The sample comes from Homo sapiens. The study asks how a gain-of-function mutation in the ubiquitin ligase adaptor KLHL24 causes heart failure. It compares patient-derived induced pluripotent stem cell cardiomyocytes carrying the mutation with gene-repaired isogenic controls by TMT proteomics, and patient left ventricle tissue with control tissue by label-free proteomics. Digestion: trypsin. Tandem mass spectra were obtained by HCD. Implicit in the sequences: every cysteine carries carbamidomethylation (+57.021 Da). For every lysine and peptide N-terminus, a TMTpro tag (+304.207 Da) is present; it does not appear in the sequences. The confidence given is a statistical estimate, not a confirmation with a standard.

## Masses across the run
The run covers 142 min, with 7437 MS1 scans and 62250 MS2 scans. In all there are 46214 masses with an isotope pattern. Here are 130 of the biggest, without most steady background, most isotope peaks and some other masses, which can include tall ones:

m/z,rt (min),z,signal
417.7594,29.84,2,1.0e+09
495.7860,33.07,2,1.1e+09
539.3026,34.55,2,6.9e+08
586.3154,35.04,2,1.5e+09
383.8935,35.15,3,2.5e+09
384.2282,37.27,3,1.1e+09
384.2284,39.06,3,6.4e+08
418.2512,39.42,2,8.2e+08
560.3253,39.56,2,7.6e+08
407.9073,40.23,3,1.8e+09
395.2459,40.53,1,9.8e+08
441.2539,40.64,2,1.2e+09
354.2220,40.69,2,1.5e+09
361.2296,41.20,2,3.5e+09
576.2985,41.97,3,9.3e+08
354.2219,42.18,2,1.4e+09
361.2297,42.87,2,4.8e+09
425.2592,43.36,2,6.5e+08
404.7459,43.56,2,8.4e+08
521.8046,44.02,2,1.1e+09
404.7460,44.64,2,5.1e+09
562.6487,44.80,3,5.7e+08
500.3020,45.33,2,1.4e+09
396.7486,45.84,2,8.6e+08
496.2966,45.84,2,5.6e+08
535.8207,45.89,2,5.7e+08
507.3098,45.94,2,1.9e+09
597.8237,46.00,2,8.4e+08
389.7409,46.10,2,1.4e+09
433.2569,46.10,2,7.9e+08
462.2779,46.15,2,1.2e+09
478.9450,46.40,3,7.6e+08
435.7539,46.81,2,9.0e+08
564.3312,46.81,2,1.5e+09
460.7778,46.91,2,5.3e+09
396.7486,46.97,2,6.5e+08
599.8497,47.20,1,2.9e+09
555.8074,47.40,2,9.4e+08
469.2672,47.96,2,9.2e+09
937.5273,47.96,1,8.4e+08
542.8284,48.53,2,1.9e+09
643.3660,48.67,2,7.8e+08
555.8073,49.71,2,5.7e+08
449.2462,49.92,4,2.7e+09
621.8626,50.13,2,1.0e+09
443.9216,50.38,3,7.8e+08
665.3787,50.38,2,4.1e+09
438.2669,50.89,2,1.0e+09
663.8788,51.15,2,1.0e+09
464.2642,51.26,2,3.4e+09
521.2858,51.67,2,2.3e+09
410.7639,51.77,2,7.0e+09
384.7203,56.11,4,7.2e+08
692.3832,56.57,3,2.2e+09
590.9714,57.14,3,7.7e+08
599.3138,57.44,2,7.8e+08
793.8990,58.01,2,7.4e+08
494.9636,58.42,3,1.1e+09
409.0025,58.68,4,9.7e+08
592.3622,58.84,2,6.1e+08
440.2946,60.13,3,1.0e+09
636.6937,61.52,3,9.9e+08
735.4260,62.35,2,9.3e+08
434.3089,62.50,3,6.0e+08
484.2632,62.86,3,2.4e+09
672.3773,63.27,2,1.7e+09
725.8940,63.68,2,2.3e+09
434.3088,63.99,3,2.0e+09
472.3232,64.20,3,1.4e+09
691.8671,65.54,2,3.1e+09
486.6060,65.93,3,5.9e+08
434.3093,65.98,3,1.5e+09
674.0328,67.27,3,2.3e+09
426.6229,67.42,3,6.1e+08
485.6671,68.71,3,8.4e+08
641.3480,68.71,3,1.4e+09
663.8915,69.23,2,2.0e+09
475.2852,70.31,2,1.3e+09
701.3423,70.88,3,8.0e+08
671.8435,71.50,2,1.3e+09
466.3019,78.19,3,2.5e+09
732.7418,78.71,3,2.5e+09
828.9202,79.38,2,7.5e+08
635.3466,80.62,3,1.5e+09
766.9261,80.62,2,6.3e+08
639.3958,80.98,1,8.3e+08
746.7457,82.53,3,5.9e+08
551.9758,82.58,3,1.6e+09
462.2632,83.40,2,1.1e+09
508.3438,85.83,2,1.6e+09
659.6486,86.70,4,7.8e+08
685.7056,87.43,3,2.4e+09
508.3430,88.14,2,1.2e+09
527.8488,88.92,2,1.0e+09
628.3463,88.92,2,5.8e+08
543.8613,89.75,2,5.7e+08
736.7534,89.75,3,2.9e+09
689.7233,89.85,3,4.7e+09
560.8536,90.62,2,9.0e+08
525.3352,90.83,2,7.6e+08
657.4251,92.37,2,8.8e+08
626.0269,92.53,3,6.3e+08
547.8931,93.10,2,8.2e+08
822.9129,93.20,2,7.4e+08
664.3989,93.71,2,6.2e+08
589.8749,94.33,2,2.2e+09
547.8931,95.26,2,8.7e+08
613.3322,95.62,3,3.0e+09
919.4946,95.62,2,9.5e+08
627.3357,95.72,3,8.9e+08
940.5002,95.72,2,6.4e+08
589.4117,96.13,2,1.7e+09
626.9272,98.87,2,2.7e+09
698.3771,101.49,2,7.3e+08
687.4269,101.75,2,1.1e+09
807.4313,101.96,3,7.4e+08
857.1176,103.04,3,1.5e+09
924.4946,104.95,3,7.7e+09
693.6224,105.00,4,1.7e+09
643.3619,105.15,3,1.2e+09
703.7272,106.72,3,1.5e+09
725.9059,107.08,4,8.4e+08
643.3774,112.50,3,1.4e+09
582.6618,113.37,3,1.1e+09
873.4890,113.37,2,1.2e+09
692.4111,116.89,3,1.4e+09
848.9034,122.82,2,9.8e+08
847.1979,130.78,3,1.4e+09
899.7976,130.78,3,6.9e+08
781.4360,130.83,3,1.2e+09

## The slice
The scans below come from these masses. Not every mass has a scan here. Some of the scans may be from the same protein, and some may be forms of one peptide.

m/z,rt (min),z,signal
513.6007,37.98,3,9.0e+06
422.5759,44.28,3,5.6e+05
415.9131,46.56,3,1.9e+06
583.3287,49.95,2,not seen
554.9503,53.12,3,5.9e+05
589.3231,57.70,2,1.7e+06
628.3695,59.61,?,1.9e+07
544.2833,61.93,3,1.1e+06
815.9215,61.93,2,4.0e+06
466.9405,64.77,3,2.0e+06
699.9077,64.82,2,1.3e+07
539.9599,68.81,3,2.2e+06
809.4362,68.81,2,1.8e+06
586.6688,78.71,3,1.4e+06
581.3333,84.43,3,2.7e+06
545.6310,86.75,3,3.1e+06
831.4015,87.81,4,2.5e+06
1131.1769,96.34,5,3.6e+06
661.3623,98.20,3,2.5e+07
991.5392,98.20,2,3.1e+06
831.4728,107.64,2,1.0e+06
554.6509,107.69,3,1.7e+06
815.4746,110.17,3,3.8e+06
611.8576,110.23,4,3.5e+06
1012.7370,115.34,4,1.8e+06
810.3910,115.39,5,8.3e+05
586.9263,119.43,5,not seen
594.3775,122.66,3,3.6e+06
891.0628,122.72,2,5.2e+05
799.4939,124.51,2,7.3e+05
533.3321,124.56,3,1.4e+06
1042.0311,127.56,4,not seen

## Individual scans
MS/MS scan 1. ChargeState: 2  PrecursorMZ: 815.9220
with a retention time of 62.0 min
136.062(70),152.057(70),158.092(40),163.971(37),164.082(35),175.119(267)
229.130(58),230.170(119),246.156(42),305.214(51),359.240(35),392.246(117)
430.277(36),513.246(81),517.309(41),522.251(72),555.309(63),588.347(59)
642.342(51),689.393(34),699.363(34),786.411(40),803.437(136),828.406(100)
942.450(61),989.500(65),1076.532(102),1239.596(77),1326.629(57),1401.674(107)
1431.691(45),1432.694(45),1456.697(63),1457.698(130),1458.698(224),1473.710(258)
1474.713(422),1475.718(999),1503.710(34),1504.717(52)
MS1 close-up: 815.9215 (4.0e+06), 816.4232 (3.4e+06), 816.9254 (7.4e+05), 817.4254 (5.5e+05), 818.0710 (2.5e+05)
Peak assignments: 158.09 y1-NH3+, 175.12 y1+, 229.13 y2-NH3+, 246.16 y2+, 305.21 tag ion, 359.24 y3+, 392.25 b1+, 430.28 y4+, 517.31 y5+, 555.31 b2+, 588.35 y6+, 642.34 b3+, 689.39 y7+, 699.36 b4+, 786.41 y8-NH3+, 803.44 y8+, 828.41 b5+, 942.45 b6+, 989.50 y10+, 1076.53 y11+, 1239.60 y12+
Candidate: SYSGENTASAIAR (99%)
Protein: Focadhesin (FOCAD, Q5VW36)

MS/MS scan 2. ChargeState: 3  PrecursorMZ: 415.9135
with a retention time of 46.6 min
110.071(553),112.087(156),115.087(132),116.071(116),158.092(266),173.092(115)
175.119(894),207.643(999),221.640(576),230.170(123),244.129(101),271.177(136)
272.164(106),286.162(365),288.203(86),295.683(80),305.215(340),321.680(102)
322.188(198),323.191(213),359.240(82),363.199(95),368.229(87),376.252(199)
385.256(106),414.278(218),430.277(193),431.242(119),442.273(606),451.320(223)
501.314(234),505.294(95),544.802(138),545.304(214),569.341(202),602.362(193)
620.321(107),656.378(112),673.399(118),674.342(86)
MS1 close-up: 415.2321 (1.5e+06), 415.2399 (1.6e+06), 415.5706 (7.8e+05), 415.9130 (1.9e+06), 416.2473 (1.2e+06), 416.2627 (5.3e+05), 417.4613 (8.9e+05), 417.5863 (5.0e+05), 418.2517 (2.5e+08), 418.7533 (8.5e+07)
Peak assignments: 112.09 Imm-R-NH3, 158.09 y1-NH3+, 175.12 y1+, 271.18 y2-NH3+, 288.20 y2+, 295.68 b2++, 305.22 tag ion, 368.23 y3-NH3+, 385.26 y3+, 431.24 b5++, 569.34 y5+, 656.38 y6+
Candidate: ERSPSPLR (99%)
Protein: Calcium-regulated heat-stable protein 1 (CARHSP1, Q9Y2V2)

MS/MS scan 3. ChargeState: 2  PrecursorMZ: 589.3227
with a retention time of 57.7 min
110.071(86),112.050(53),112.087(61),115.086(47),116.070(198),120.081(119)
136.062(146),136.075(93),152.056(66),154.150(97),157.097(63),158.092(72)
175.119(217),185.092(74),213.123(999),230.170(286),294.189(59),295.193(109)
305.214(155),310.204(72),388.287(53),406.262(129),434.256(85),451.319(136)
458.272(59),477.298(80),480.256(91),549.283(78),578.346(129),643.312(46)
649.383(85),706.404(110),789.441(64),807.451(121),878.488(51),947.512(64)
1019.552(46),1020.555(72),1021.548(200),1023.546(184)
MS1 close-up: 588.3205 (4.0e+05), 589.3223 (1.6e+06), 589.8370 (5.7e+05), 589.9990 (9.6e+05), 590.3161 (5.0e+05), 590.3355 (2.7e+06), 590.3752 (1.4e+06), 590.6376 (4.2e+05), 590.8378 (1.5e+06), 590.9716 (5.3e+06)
Peak assignments: 116.07 y1+, 157.10 internal SP-CO, 185.09 internal SP, 213.12 y2+, 305.21 tag ion, 406.26 b1+, 477.30 b2+, 578.35 b3+, 649.38 b4+, 706.40 b5+, 789.44 b6-H2O+, 807.45 b6+, 878.49 b7+, 947.51 b8-H2O+
Candidate: TATAGTASPP (99%)
Protein: Monoglyceride lipase (MGLL, Q99685)

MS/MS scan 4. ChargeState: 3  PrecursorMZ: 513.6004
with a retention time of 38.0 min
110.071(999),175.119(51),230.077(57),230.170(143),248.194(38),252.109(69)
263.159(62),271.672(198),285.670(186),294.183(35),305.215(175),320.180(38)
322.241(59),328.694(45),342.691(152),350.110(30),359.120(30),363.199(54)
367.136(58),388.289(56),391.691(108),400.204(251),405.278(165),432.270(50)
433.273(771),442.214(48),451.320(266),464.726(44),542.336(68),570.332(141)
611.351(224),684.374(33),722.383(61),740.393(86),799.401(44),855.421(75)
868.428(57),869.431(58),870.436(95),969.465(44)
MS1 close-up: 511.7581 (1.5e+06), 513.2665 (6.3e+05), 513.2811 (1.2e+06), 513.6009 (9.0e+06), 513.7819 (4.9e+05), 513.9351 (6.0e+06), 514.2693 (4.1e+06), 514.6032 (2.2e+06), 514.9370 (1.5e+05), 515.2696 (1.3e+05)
Peak assignments: 110.07 Imm-H, 230.08 internal ND, 252.11 internal HN, 285.67 b2++, 305.22 tag ion, 342.69 b3++, 359.12 internal NDE, 367.14 internal HND, 391.69 b4-NH3++, 400.20 b4++, 405.28 a1+, 433.27 b1+, 451.32 y1+, 464.73 b5++, 542.34 a2+, 570.33 b2+, 611.35 y2+, 684.37 b3+, 722.38 y3-H2O+, 740.39 y3+, 799.40 b4+, 855.42 y4+, 969.47 y5+
Candidate: QHNDECK (99%)
Protein: Flap endonuclease 1 (FEN1, P39748)

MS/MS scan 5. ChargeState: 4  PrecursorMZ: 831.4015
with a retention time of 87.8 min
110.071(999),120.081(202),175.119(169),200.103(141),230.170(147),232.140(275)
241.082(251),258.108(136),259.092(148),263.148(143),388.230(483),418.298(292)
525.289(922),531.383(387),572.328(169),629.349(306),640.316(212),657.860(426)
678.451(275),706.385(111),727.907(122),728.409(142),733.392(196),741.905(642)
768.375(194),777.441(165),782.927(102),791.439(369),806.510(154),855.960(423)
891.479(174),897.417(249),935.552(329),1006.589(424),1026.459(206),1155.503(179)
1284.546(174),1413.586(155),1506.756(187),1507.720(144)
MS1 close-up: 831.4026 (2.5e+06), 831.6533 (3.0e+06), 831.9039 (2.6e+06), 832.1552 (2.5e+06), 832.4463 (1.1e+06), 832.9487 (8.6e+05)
Peak assignments: 110.07 Imm-H, 120.08 Imm-F, 175.12 y1+, 200.10 internal AQ, 232.14 y2+, 241.08 internal EE-H2O, 258.11 internal QE, 259.09 internal EE, 263.15 y5++, 388.23 y4+, 418.30 b1+, 525.29 y5+, 531.38 b2+, 572.33 b7++, 629.35 b8++, 640.32 y6+, 657.86 b9++, 678.45 b3+, 706.39 b10++, 733.39 b11-NH3++, 741.91 b11++, 768.38 y7+, 782.93 b12-NH3++, 791.44 b12++, 806.51 b4+, 855.96 b13++, 891.48 b14++, 897.42 y8+, 935.55 b5+, 1006.59 b6+, 1026.46 y9+, 1155.50 y10+, 1284.55 y11+, 1413.59 y12+
Candidate: LLFQEAHNGPAVEAQEEEEEQDHGVGR (99%)
Protein: Serine/threonine-protein kinase TAO1 (TAOK1, Q7L7X3)

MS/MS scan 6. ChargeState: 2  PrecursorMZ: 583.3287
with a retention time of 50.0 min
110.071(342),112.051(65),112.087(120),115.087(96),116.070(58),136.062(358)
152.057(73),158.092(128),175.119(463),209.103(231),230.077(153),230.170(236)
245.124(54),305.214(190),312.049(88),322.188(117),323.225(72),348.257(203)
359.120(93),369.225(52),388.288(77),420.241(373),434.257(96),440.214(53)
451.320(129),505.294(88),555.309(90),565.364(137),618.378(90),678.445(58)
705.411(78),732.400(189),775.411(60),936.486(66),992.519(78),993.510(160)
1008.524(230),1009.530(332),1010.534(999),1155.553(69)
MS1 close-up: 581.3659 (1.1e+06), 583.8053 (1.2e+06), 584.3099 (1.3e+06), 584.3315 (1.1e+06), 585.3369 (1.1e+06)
Peak assignments: 112.09 Imm-R-NH3, 158.09 y1-NH3+, 175.12 y1+, 245.12 y2-NH3+, 305.21 tag ion, 434.26 b1+, 505.29 b2+, 618.38 b3+, 705.41 b4+, 732.40 y7+
Candidate: EALSAQSR (99%)
Protein: Focadhesin (FOCAD, Q5VW36)

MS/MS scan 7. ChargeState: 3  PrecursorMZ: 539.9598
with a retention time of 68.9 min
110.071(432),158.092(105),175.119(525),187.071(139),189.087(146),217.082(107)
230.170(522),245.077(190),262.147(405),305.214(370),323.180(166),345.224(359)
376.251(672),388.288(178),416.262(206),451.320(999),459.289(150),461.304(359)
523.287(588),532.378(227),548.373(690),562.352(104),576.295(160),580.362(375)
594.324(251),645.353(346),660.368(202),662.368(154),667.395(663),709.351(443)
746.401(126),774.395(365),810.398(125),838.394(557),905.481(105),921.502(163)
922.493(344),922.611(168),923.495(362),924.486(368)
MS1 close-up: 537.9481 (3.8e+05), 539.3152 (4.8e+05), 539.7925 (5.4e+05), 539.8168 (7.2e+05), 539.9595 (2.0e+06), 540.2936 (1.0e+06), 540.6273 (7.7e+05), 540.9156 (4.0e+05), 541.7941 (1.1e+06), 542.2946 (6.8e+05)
Peak assignments: 305.21 tag ion, 376.25 b1+, 451.32 y1+, 459.29 b2-CH4SO+, 523.29 b2+, 562.35 y2-H2O+, 580.36 y2+, 594.32 b3+, 645.35 b4-CH4SO+, 667.40 y3+, 709.35 b4+, 774.40 b5-CH4SO+, 810.40 a5+, 838.39 b5+
Candidate: AM(ox)ADELSEK (99%)
Protein: Caveolin-1 (CAV1, Q03135)

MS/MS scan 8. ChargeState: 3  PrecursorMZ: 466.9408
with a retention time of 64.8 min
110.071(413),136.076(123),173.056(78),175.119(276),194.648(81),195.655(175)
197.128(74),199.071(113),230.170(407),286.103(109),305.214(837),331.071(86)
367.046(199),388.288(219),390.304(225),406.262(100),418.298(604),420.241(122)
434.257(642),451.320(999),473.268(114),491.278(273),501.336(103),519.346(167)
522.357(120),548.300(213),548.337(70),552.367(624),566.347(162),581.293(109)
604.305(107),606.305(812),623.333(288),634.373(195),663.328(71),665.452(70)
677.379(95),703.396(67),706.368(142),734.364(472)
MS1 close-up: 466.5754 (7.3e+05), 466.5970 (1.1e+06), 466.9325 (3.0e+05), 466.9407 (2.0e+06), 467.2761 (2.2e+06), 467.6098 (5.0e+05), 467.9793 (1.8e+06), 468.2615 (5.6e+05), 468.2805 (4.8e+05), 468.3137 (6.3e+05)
Peak assignments: 173.06 internal GD, 305.21 tag ion, 406.26 a1+, 434.26 b1+, 451.32 y1+, 473.27 b2-H2O+, 491.28 b2+, 552.37 y2+, 606.31 b3+, 665.45 y3+, 706.37 a4+, 734.36 b4+
Candidate: EGDQLTK (99%)
Protein: Acyl-coenzyme A thioesterase 11 (ACOT11, Q8WXI4)

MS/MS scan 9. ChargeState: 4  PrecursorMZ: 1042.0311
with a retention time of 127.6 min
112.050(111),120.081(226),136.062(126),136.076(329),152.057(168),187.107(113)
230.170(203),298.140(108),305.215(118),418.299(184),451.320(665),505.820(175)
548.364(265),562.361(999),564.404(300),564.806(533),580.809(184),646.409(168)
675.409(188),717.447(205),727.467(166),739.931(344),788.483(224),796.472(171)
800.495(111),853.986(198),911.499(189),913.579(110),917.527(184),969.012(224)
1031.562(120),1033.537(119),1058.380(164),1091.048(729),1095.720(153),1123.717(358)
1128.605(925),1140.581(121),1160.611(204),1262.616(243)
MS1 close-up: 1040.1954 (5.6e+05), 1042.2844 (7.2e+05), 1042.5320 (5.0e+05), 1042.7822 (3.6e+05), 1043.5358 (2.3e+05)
Peak assignments: 136.08 Imm-Y, 187.11 internal SV, 305.22 tag ion, 418.30 b1+, 451.32 y1+, 505.82 b6++, 562.36 b7++, 564.40 y2+, 564.81 y7++, 675.41 b9++, 727.47 y3+, 739.93 b10++, 796.47 b11++, 800.50 b4+, 853.99 b12++, 911.50 b13++, 913.58 b5+, 969.01 b14++, 1033.54 b15++, 1091.05 b16++, 1095.72 a7+, 1123.72 b7+, 1128.61 y7+, 1140.58 b17++, 1262.62 b19++
Candidate: IRPEIPIPEELDDDEDVEDVDLSVPGSCYLK (99%)
Protein: Focadhesin (FOCAD, Q5VW36)

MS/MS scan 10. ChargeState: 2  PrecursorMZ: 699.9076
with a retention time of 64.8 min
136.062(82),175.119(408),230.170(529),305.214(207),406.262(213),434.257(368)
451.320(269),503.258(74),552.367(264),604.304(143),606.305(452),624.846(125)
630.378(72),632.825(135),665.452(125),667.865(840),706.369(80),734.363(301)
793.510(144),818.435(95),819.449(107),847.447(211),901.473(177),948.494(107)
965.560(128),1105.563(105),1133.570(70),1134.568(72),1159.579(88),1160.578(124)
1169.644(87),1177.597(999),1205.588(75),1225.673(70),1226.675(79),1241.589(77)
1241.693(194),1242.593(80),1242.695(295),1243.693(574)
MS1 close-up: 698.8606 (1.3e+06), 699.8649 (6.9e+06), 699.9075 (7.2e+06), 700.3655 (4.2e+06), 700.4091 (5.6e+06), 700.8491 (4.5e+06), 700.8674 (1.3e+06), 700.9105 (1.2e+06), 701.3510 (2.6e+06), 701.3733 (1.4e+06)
Same neutral mass as scan 8, at another charge and at about the same time. Recurring here: that scan's b1+, b3+, b4+, y1+, y2+ and y3+.
Peak assignments: 305.21 tag ion, 406.26 a1+, 434.26 b1+, 451.32 y1+, 552.37 y2+, 606.31 b3+, 665.45 y3+, 706.37 a4+, 734.36 b4+, 793.51 y4+, 819.45 a5+, 847.45 b5+, 948.49 b6+, 965.56 y6+
Candidate: EGDQLTK (99%)
Protein: Acyl-coenzyme A thioesterase 11 (ACOT11, Q8WXI4)

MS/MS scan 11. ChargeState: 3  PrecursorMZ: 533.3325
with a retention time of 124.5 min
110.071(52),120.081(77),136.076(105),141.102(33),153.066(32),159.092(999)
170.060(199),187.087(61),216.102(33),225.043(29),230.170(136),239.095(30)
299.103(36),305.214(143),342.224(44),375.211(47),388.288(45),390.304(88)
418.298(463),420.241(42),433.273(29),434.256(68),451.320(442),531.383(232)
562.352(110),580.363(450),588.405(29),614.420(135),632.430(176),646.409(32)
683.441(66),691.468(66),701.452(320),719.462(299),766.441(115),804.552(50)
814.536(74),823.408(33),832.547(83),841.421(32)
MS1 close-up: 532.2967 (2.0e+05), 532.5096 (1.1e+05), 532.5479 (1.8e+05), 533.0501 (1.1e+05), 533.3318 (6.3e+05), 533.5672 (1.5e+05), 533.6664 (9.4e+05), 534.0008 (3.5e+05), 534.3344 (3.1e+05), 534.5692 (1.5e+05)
Peak assignments: 159.09 Imm-W, 305.21 tag ion, 375.21 y3-NH3++, 390.30 a1+, 418.30 b1+, 451.32 y1+, 531.38 b2+, 562.35 y2-H2O+, 580.36 y2+, 614.42 b3-H2O+, 632.43 b3+, 691.47 a4+, 701.45 b4-H2O+, 719.46 b4+, 766.44 y3+, 804.55 a5+, 814.54 b5-H2O+, 832.55 b5+
Candidate: LLTSLWEK (99%)
Protein: Focadhesin (FOCAD, Q5VW36)

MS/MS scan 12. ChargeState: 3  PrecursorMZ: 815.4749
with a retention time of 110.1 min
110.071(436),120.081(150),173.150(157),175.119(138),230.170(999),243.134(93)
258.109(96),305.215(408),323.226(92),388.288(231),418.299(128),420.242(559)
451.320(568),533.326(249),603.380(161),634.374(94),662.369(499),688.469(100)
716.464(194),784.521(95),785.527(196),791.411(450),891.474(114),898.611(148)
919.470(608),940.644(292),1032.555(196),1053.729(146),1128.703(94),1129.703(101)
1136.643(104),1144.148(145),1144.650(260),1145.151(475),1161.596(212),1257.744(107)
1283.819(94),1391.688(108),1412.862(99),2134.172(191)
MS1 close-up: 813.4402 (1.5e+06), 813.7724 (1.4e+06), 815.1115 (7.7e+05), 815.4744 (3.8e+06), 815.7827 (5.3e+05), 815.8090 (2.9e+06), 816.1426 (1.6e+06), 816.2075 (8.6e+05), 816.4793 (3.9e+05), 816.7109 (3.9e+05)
Peak assignments: 243.13 internal LE, 258.11 internal EQ, 305.22 tag ion, 420.24 b1+, 451.32 y1+, 533.33 b2+, 634.37 a3+, 662.37 b3+, 791.41 b4+, 891.47 a5+, 919.47 b5+, 940.64 y3+, 1032.56 b6+, 1053.73 y4+, 1161.60 b7+, 1283.82 y6+, 1391.69 b9+, 1412.86 y7+
Candidate: DLEEQIETELGKK (99%)
Protein: Coiled-coil domain-containing protein 22 (CCDC22, O60826)

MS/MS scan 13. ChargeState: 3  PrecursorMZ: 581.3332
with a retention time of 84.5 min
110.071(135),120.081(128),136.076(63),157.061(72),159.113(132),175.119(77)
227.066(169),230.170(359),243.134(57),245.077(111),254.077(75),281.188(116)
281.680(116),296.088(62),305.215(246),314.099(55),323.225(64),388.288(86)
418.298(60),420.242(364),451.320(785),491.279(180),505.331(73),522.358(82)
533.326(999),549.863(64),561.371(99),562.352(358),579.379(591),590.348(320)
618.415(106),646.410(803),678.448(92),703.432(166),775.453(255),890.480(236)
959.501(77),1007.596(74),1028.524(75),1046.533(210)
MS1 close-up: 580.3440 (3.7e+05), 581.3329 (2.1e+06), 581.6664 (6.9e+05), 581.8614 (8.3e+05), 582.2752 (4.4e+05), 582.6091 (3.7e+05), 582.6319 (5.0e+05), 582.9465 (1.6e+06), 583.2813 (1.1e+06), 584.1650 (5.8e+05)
Peak assignments: 227.07 internal ED-H2O, 243.13 internal IE, 245.08 internal ED, 281.68 y2-NH3++, 305.22 tag ion, 420.24 b1+, 451.32 y1+, 505.33 a2+, 533.33 b2+, 561.37 y2-H2O+, 562.35 y2-NH3+, 579.38 y2+, 618.42 a3+, 646.41 b3+, 678.45 y3+, 775.45 b4+, 890.48 b5+, 959.50 b6-H2O+, 1046.53 b7-H2O+
Candidate: DLIEDSSVQK (99%)
Protein: La-related protein 4 (LARP4, Q71RC2)

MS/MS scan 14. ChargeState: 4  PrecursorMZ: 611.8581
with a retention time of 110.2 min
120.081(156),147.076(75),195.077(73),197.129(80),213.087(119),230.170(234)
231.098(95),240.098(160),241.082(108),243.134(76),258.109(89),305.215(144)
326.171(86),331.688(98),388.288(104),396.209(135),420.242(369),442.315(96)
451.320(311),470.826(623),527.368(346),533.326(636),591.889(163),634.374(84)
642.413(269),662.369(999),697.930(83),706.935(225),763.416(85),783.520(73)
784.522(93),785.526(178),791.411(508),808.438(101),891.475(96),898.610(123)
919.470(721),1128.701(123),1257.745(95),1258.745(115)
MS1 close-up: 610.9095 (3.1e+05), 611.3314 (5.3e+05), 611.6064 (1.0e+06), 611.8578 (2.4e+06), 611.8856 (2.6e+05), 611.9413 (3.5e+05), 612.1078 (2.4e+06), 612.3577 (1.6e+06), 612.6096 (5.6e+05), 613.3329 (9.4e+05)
The same neutral mass as scan 12, at another charge and at about the same time. The peaks in common include scan 12's b1+, b2+, b3+, b4+, b5+ and y1+.
Peak assignments: 213.09 internal ET-H2O, 231.10 internal ET, 240.10 internal EQ-H2O, 243.13 internal LE, 258.11 internal EQ, 305.22 tag ion, 420.24 b1+, 442.32 y2++, 451.32 y1+, 470.83 y3++, 527.37 y4++, 533.33 b2+, 591.89 y5++, 634.37 a3+, 642.41 y6++, 662.37 b3+, 697.93 y7-H2O++, 706.94 y7++, 763.42 a4+, 791.41 b4+, 891.48 a5+, 919.47 b5+
Candidate: DLEEQIETELGKK (99%)
Protein: Coiled-coil domain-containing protein 22 (CCDC22, O60826)

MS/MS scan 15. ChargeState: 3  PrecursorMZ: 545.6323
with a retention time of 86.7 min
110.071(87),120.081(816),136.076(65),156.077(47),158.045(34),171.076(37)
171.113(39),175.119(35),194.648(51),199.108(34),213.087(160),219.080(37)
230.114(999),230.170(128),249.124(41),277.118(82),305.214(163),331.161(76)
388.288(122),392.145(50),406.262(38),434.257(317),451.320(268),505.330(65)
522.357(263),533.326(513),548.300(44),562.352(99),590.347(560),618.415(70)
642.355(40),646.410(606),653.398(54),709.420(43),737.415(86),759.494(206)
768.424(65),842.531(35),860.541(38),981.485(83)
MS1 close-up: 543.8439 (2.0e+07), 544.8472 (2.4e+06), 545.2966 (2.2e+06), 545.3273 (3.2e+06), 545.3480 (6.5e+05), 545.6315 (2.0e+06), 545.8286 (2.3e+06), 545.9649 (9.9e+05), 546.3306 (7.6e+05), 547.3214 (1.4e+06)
Peak assignments: 120.08 Imm-F, 175.12 y1+, 305.21 tag ion, 406.26 a1+, 434.26 b1+, 548.30 b2+, 642.36 y5+
Candidate: ENINAFPQEIR (60%)
Protein: Cysteine-rich DPF motif domain-containing protein 1 (CDPF1, Q6NVV7), if the peptide is right

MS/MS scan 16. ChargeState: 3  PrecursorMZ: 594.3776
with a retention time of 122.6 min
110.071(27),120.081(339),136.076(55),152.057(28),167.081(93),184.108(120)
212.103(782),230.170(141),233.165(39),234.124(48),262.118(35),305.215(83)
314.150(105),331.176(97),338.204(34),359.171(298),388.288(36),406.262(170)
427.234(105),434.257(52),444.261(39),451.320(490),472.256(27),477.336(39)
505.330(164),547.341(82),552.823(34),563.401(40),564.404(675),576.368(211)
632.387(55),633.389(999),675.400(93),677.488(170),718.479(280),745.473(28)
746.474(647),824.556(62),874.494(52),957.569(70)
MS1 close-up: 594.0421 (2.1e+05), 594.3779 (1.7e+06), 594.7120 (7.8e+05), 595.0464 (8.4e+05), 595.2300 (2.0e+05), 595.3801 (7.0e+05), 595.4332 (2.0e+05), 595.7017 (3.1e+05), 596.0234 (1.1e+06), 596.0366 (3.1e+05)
Peak assignments: 120.08 Imm-F, 184.11 internal PN-CO, 212.10 internal PN, 234.12 internal NF-CO, 262.12 internal NF, 305.22 tag ion, 359.17 internal PNF, 406.26 b1+, 451.32 y1+, 472.26 internal IPNF, 477.34 a2+, 505.33 b2+, 564.40 y2+, 576.37 b3+, 633.39 b4+, 677.49 y3+, 718.48 a5+, 746.47 b5+, 824.56 y4+, 957.57 b7+
Candidate: TVAGIPNFILK (99%)
Protein: Focadhesin (FOCAD, Q5VW36)

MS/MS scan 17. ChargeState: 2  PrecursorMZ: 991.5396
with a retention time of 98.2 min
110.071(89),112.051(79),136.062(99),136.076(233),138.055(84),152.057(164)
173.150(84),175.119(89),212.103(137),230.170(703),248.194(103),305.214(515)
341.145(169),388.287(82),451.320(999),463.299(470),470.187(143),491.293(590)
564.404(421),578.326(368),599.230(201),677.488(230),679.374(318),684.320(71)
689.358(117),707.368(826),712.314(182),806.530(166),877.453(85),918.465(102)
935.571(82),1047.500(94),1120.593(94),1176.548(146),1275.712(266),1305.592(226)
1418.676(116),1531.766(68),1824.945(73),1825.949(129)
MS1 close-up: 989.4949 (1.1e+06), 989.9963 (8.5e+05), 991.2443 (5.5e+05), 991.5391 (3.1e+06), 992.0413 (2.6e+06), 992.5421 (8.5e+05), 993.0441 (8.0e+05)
Peak assignments: 212.10 internal PN, 305.21 tag ion, 341.15 internal EPN, 451.32 y1+, 463.30 a1+, 470.19 internal EPNE, 491.29 b1+, 564.40 y2+, 578.33 b2+, 599.23 internal PNEEE, 677.49 y3+, 679.37 a3+, 689.36 b3-H2O+, 707.37 b3+, 712.31 internal PNEEEL, 806.53 y4+, 918.47 b5+, 935.57 y5+, 1047.50 b6+, 1176.55 b7+, 1275.71 y8+, 1305.59 b8+, 1418.68 b9+, 1531.77 b10+
Candidate: WSEPNEEELIK (99%)
Protein: Flap endonuclease 1 (FEN1, P39748)

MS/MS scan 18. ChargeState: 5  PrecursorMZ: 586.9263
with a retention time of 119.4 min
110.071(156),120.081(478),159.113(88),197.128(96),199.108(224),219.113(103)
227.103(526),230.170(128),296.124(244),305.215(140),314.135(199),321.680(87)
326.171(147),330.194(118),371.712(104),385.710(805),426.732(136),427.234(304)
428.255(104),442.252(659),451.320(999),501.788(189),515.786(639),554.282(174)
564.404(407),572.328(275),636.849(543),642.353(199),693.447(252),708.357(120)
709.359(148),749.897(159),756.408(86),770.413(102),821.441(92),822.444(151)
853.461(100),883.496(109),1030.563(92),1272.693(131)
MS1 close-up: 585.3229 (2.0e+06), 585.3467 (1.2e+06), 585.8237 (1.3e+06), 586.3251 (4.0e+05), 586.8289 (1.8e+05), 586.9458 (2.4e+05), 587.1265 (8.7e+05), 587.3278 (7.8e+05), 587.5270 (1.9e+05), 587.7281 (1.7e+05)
Peak assignments: 110.07 Imm-H, 120.08 Imm-F, 199.11 internal EP-CO, 227.10 internal EP, 296.12 internal PES-H2O, 305.22 tag ion, 314.14 internal PES, 321.68 b3++, 326.17 internal PEV, 385.71 b4++, 442.25 b5++, 451.32 y1+, 515.79 b6++, 554.28 internal PEVLD, 564.40 y2+, 572.33 b7++, 636.85 b8++, 642.35 b3+, 693.45 y3+, 749.90 b10++, 770.41 b4+, 883.50 b5+, 1030.56 b6+, 1272.69 b8+
Candidate: EAHQLFLEPEVLDPESVELK (99%)
Protein: Flap endonuclease 1 (FEN1, P39748)

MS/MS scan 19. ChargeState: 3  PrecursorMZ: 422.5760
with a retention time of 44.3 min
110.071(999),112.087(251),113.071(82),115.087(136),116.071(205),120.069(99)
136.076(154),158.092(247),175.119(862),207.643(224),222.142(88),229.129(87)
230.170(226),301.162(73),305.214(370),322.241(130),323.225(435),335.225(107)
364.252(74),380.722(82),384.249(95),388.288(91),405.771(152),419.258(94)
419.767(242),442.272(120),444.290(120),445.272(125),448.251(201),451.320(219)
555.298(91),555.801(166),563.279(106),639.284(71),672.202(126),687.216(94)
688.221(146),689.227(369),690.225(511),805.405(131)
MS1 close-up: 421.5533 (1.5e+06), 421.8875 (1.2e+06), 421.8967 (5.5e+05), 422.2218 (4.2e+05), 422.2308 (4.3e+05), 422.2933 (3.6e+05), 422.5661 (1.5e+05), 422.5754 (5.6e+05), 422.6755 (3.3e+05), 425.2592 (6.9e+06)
Peak assignments: 112.09 Imm-R-NH3, 158.09 y1-NH3+, 175.12 y1+, 229.13 y2-NH3+, 305.21 tag ion, 448.25 y4+, 563.28 y5+, 805.41 y7+
Candidate: RLEDTTAR (99%)
Protein: Protein AF-10 (MLLT10, P55197)

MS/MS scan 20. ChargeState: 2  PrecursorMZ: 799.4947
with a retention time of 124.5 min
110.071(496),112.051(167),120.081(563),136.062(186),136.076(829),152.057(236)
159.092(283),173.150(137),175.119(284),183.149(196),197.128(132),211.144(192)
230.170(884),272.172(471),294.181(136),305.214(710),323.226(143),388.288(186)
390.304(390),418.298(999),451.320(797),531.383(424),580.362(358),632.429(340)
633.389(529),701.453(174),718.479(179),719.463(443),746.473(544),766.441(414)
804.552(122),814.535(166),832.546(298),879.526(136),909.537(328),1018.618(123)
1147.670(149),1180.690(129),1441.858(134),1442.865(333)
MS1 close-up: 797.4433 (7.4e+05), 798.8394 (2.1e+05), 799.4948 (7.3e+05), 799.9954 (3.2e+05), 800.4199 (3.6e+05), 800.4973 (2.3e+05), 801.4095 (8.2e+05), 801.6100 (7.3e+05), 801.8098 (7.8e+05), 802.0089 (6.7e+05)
Same neutral mass as scan 11, at another charge and at about the same time. Recurring here: that scan's b1+, b2+, b3+, b4+, b5+, y1+, y2+ and y3+.
Peak assignments: 159.09 Imm-W, 305.21 tag ion, 390.30 a1+, 418.30 b1+, 451.32 y1+, 531.38 b2+, 580.36 y2+, 632.43 b3+, 701.45 b4-H2O+, 719.46 b4+, 766.44 y3+, 804.55 a5+, 814.54 b5-H2O+, 832.55 b5+, 879.53 y4+, 1018.62 b6+, 1147.67 b7+, 1180.69 y7+
Candidate: LLTSLWEK (99%)
Protein: Focadhesin (FOCAD, Q5VW36)

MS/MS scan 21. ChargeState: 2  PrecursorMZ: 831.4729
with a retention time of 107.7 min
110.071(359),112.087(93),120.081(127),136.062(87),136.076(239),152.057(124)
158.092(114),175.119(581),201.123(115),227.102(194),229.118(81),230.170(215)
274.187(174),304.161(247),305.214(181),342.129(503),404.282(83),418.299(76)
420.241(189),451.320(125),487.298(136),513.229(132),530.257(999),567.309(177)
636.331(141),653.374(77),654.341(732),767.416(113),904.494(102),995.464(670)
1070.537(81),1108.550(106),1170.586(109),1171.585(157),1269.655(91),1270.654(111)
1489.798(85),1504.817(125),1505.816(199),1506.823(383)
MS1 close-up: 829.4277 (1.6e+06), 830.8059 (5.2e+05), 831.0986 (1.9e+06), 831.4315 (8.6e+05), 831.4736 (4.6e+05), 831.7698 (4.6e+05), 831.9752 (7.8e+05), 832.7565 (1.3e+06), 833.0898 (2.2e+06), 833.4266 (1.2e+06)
Peak assignments: 112.09 Imm-R-NH3, 158.09 y1-NH3+, 175.12 y1+, 305.21 tag ion, 404.28 b1+, 904.49 b5+
Candidate: VEEELLALQTGR (90%)
Protein: a variant or close relative of Serine/threonine-protein kinase TAO1 (TAOK1, Q7L7X3)

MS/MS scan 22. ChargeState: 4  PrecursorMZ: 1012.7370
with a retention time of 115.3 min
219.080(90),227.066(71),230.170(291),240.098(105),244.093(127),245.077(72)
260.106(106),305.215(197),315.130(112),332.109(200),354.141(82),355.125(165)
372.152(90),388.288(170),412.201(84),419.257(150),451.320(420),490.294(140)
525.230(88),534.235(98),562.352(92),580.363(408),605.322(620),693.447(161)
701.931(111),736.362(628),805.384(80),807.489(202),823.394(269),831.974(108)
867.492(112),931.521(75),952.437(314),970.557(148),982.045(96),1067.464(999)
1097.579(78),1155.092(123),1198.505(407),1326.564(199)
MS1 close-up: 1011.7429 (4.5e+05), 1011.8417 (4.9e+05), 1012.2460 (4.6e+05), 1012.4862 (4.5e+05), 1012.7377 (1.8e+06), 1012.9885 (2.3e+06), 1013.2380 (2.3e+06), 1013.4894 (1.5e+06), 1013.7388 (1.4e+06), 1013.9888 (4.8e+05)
Peak assignments: 219.08 internal MS, 227.07 internal ED-H2O, 244.09 internal QD, 245.08 internal ED, 260.11 internal MQ, 305.22 tag ion, 315.13 internal QDA, 332.11 internal SED, 372.15 internal QQD, 419.26 b1+, 451.32 y1+, 490.29 b2+, 562.35 y2-H2O+, 580.36 y2+, 605.32 b3+, 693.45 y3+, 701.93 y6++, 736.36 b4+, 805.38 b5-H2O+, 807.49 y4+, 823.39 b5+, 831.97 y8++, 867.49 y9++, 931.52 y10++, 952.44 b6+, 970.56 y5+, 982.05 y11++, 1067.46 b7+, 1097.58 y13++, 1155.09 y14++, 1198.51 b8+, 1326.56 b9+
Candidate: NADMSEDMQQDAVDCATQAMEKYNIEK (99%)
Protein: Dynein light chain 2, cytoplasmic (DYNLL2, Q96FJ2)

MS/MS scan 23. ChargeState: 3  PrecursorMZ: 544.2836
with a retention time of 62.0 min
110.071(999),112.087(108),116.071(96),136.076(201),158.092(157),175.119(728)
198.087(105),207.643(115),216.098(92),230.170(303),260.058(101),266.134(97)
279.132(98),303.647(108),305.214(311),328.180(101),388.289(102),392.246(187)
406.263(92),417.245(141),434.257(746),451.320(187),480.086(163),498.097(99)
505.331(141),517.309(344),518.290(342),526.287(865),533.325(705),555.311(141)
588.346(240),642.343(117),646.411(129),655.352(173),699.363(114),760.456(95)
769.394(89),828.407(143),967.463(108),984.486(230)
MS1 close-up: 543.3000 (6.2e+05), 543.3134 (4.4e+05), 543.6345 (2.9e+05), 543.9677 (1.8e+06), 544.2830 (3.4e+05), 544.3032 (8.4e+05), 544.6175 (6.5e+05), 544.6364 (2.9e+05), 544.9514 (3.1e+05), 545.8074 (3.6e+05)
Same neutral mass as scan 1, in a different charge state and at about the same time. Recurring here: scan 1's b1+, b2+, b3+, b4+, b5+, y1+, y5+ and y6+.
Peak assignments: 112.09 Imm-R-NH3, 136.08 Imm-Y, 158.09 y1-NH3+, 175.12 y1+, 305.21 tag ion, 392.25 b1+, 517.31 y5+, 555.31 b2+, 588.35 y6+, 642.34 b3+, 699.36 b4+, 828.41 b5+
Candidate: SYSGENTASAIAR (99%)
Protein: Focadhesin (FOCAD, Q5VW36)

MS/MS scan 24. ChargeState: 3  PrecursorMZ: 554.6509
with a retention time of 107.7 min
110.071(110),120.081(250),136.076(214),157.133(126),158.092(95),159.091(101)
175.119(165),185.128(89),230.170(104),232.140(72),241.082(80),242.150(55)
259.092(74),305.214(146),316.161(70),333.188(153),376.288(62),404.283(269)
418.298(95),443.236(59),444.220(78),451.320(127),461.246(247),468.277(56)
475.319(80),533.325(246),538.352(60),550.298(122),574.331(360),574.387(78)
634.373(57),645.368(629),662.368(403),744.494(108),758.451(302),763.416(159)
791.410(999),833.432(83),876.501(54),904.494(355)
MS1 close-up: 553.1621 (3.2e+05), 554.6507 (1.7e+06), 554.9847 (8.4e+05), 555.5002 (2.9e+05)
The same neutral mass as scan 21, in a different charge state and at about the same time. Shared peaks include scan 21's b1+, b5+ and y1+.
Peak assignments: 157.13 internal LA-CO, 158.09 y1-NH3+, 175.12 y1+, 185.13 internal LA, 232.14 y2+, 241.08 internal EE-H2O, 242.15 internal LQ, 259.09 internal EE, 305.21 tag ion, 316.16 y3-NH3+, 333.19 y3+, 376.29 a1+, 404.28 b1+, 443.24 y4-H2O+, 444.22 y4-NH3+, 461.25 y4+, 533.33 b2+, 574.33 y5+, 634.37 a3+, 645.37 y6+, 662.37 b3+, 758.45 y7+, 763.42 a4+, 791.41 b4+, 876.50 a5+, 904.49 b5+
Candidate: VEEELLALQTGR (99%)
Protein: a variant or close relative of Serine/threonine-protein kinase TAO1 (TAOK1, Q7L7X3)

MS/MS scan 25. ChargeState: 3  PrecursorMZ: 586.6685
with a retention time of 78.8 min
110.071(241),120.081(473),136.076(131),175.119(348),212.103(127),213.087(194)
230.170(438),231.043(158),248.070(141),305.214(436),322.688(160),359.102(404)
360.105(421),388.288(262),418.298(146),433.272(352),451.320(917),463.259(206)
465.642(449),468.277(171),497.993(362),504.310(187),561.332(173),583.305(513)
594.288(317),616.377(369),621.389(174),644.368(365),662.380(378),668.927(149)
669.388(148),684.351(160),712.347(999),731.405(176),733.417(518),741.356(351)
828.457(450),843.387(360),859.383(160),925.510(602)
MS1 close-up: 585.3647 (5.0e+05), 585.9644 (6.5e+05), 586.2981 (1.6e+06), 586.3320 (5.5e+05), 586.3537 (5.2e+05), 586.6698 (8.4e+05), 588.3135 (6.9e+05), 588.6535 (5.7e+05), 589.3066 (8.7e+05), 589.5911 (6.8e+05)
Peak assignments: 175.12 y1+, 305.21 tag ion, 433.27 b1+, 463.26 y8++, 504.31 b2+, 561.33 b3+, 616.38 y5+, 644.37 b4-H2O+, 662.38 b4+, 731.41 y6+, 733.42 b5+, 828.46 y7+, 925.51 y8+
Candidate: QAGTAVPPDVQTLR at M+1 (99%)
Protein: Coiled-coil domain-containing protein 22 (CCDC22, O60826)

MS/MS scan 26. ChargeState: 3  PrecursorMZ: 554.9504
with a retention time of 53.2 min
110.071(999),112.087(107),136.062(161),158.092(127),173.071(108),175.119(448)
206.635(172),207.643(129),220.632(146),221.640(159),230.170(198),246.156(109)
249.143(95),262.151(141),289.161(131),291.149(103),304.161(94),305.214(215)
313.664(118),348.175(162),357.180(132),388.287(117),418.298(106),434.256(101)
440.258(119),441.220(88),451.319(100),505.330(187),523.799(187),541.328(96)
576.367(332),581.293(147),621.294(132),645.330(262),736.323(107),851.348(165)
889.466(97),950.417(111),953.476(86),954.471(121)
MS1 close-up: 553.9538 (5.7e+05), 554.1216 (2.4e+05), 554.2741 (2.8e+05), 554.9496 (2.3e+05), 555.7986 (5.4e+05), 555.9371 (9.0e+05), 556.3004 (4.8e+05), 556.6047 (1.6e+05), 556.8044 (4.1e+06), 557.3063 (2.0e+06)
Peak assignments: 110.07 Imm-H, 112.09 Imm-R-NH3, 158.09 y1-NH3+, 175.12 y1+, 262.15 y2+, 305.21 tag ion, 418.30 b1+, 505.33 b2+, 576.37 b3+, 621.29 y6+, 736.32 y7+, 851.35 y8+, 950.42 y9+
Candidate: LSAHVDDSGSQSR (99%)
Protein: Focadhesin (FOCAD, Q5VW36)

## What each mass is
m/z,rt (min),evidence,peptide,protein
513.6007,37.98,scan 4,QHNDECK,FEN1
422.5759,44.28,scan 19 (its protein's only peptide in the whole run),RLEDTTAR,MLLT10 (rests on one peptide)
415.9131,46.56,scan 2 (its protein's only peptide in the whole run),ERSPSPLR,CARHSP1 (rests on one peptide)
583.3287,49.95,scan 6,EALSAQSR,FOCAD
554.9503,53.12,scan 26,LSAHVDDSGSQSR,FOCAD
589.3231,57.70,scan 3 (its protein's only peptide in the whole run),TATAGTASPP,MGLL (rests on one peptide)
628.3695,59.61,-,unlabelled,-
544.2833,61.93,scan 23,SYSGENTASAIAR,FOCAD
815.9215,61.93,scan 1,SYSGENTASAIAR,FOCAD
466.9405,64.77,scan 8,EGDQLTK,ACOT11
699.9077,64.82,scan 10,EGDQLTK,ACOT11
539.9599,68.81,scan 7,AM(ox)ADELSEK,CAV1
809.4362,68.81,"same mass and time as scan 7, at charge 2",AM(ox)ADELSEK,CAV1
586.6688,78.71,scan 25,QAGTAVPPDVQTLR at M+1,CCDC22
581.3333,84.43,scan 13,DLIEDSSVQK,LARP4
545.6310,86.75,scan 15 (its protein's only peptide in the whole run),ENINAFPQEIR (uncertain),"CDPF1, if the peptide is right (rests on one peptide)"
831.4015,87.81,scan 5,LLFQEAHNGPAVEAQEEEEEQDHGVGR,TAOK1
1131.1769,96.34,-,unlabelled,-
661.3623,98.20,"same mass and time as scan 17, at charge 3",WSEPNEEELIK,FEN1
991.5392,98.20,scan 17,WSEPNEEELIK,FEN1
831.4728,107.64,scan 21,VEEELLALQTGR,a variant or close relative of TAOK1
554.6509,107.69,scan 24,VEEELLALQTGR,a variant or close relative of TAOK1
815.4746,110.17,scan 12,DLEEQIETELGKK,CCDC22
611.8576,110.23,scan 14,DLEEQIETELGKK,CCDC22
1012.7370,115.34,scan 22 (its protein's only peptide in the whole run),NADMSEDMQQDAVDCATQAMEKYNIEK,DYNLL2 (rests on one peptide)
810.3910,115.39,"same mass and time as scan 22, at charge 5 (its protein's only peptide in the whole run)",NADMSEDMQQDAVDCATQAMEKYNIEK,DYNLL2 (rests on one peptide)
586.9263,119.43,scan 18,EAHQLFLEPEVLDPESVELK,FEN1
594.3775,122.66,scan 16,TVAGIPNFILK,FOCAD
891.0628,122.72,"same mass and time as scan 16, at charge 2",TVAGIPNFILK,FOCAD
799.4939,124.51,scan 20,LLTSLWEK,FOCAD
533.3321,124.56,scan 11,LLTSLWEK,FOCAD
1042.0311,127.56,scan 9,IRPEIPIPEELDDDEDVEDVDLSVPGSCYLK,FOCAD

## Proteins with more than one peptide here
- Scans 1, 6, 9, 11, 16, 20, 23 and 26: 6 peptides of Focadhesin (FOCAD, Q5VW36). These scans cover residues 546-553, 731-761, 809-819, 1028-1040, 1169-1181 and 1766-1773 of its 1801 residues.
- Scans 4, 17 and 18: 3 peptides of Flap endonuclease 1 (FEN1, P39748). These scans cover residues 136-142 and 278-308 of its 380 residues.
- Scans 5, 21 and 24: 2 peptides of Serine/threonine-protein kinase TAO1 (TAOK1, Q7L7X3) or of its close relatives.
- Scans 12, 14 and 25: 2 peptides of Coiled-coil domain-containing protein 22 (CCDC22, O60826). These scans cover residues 14-27 and 586-598 of its 627 residues.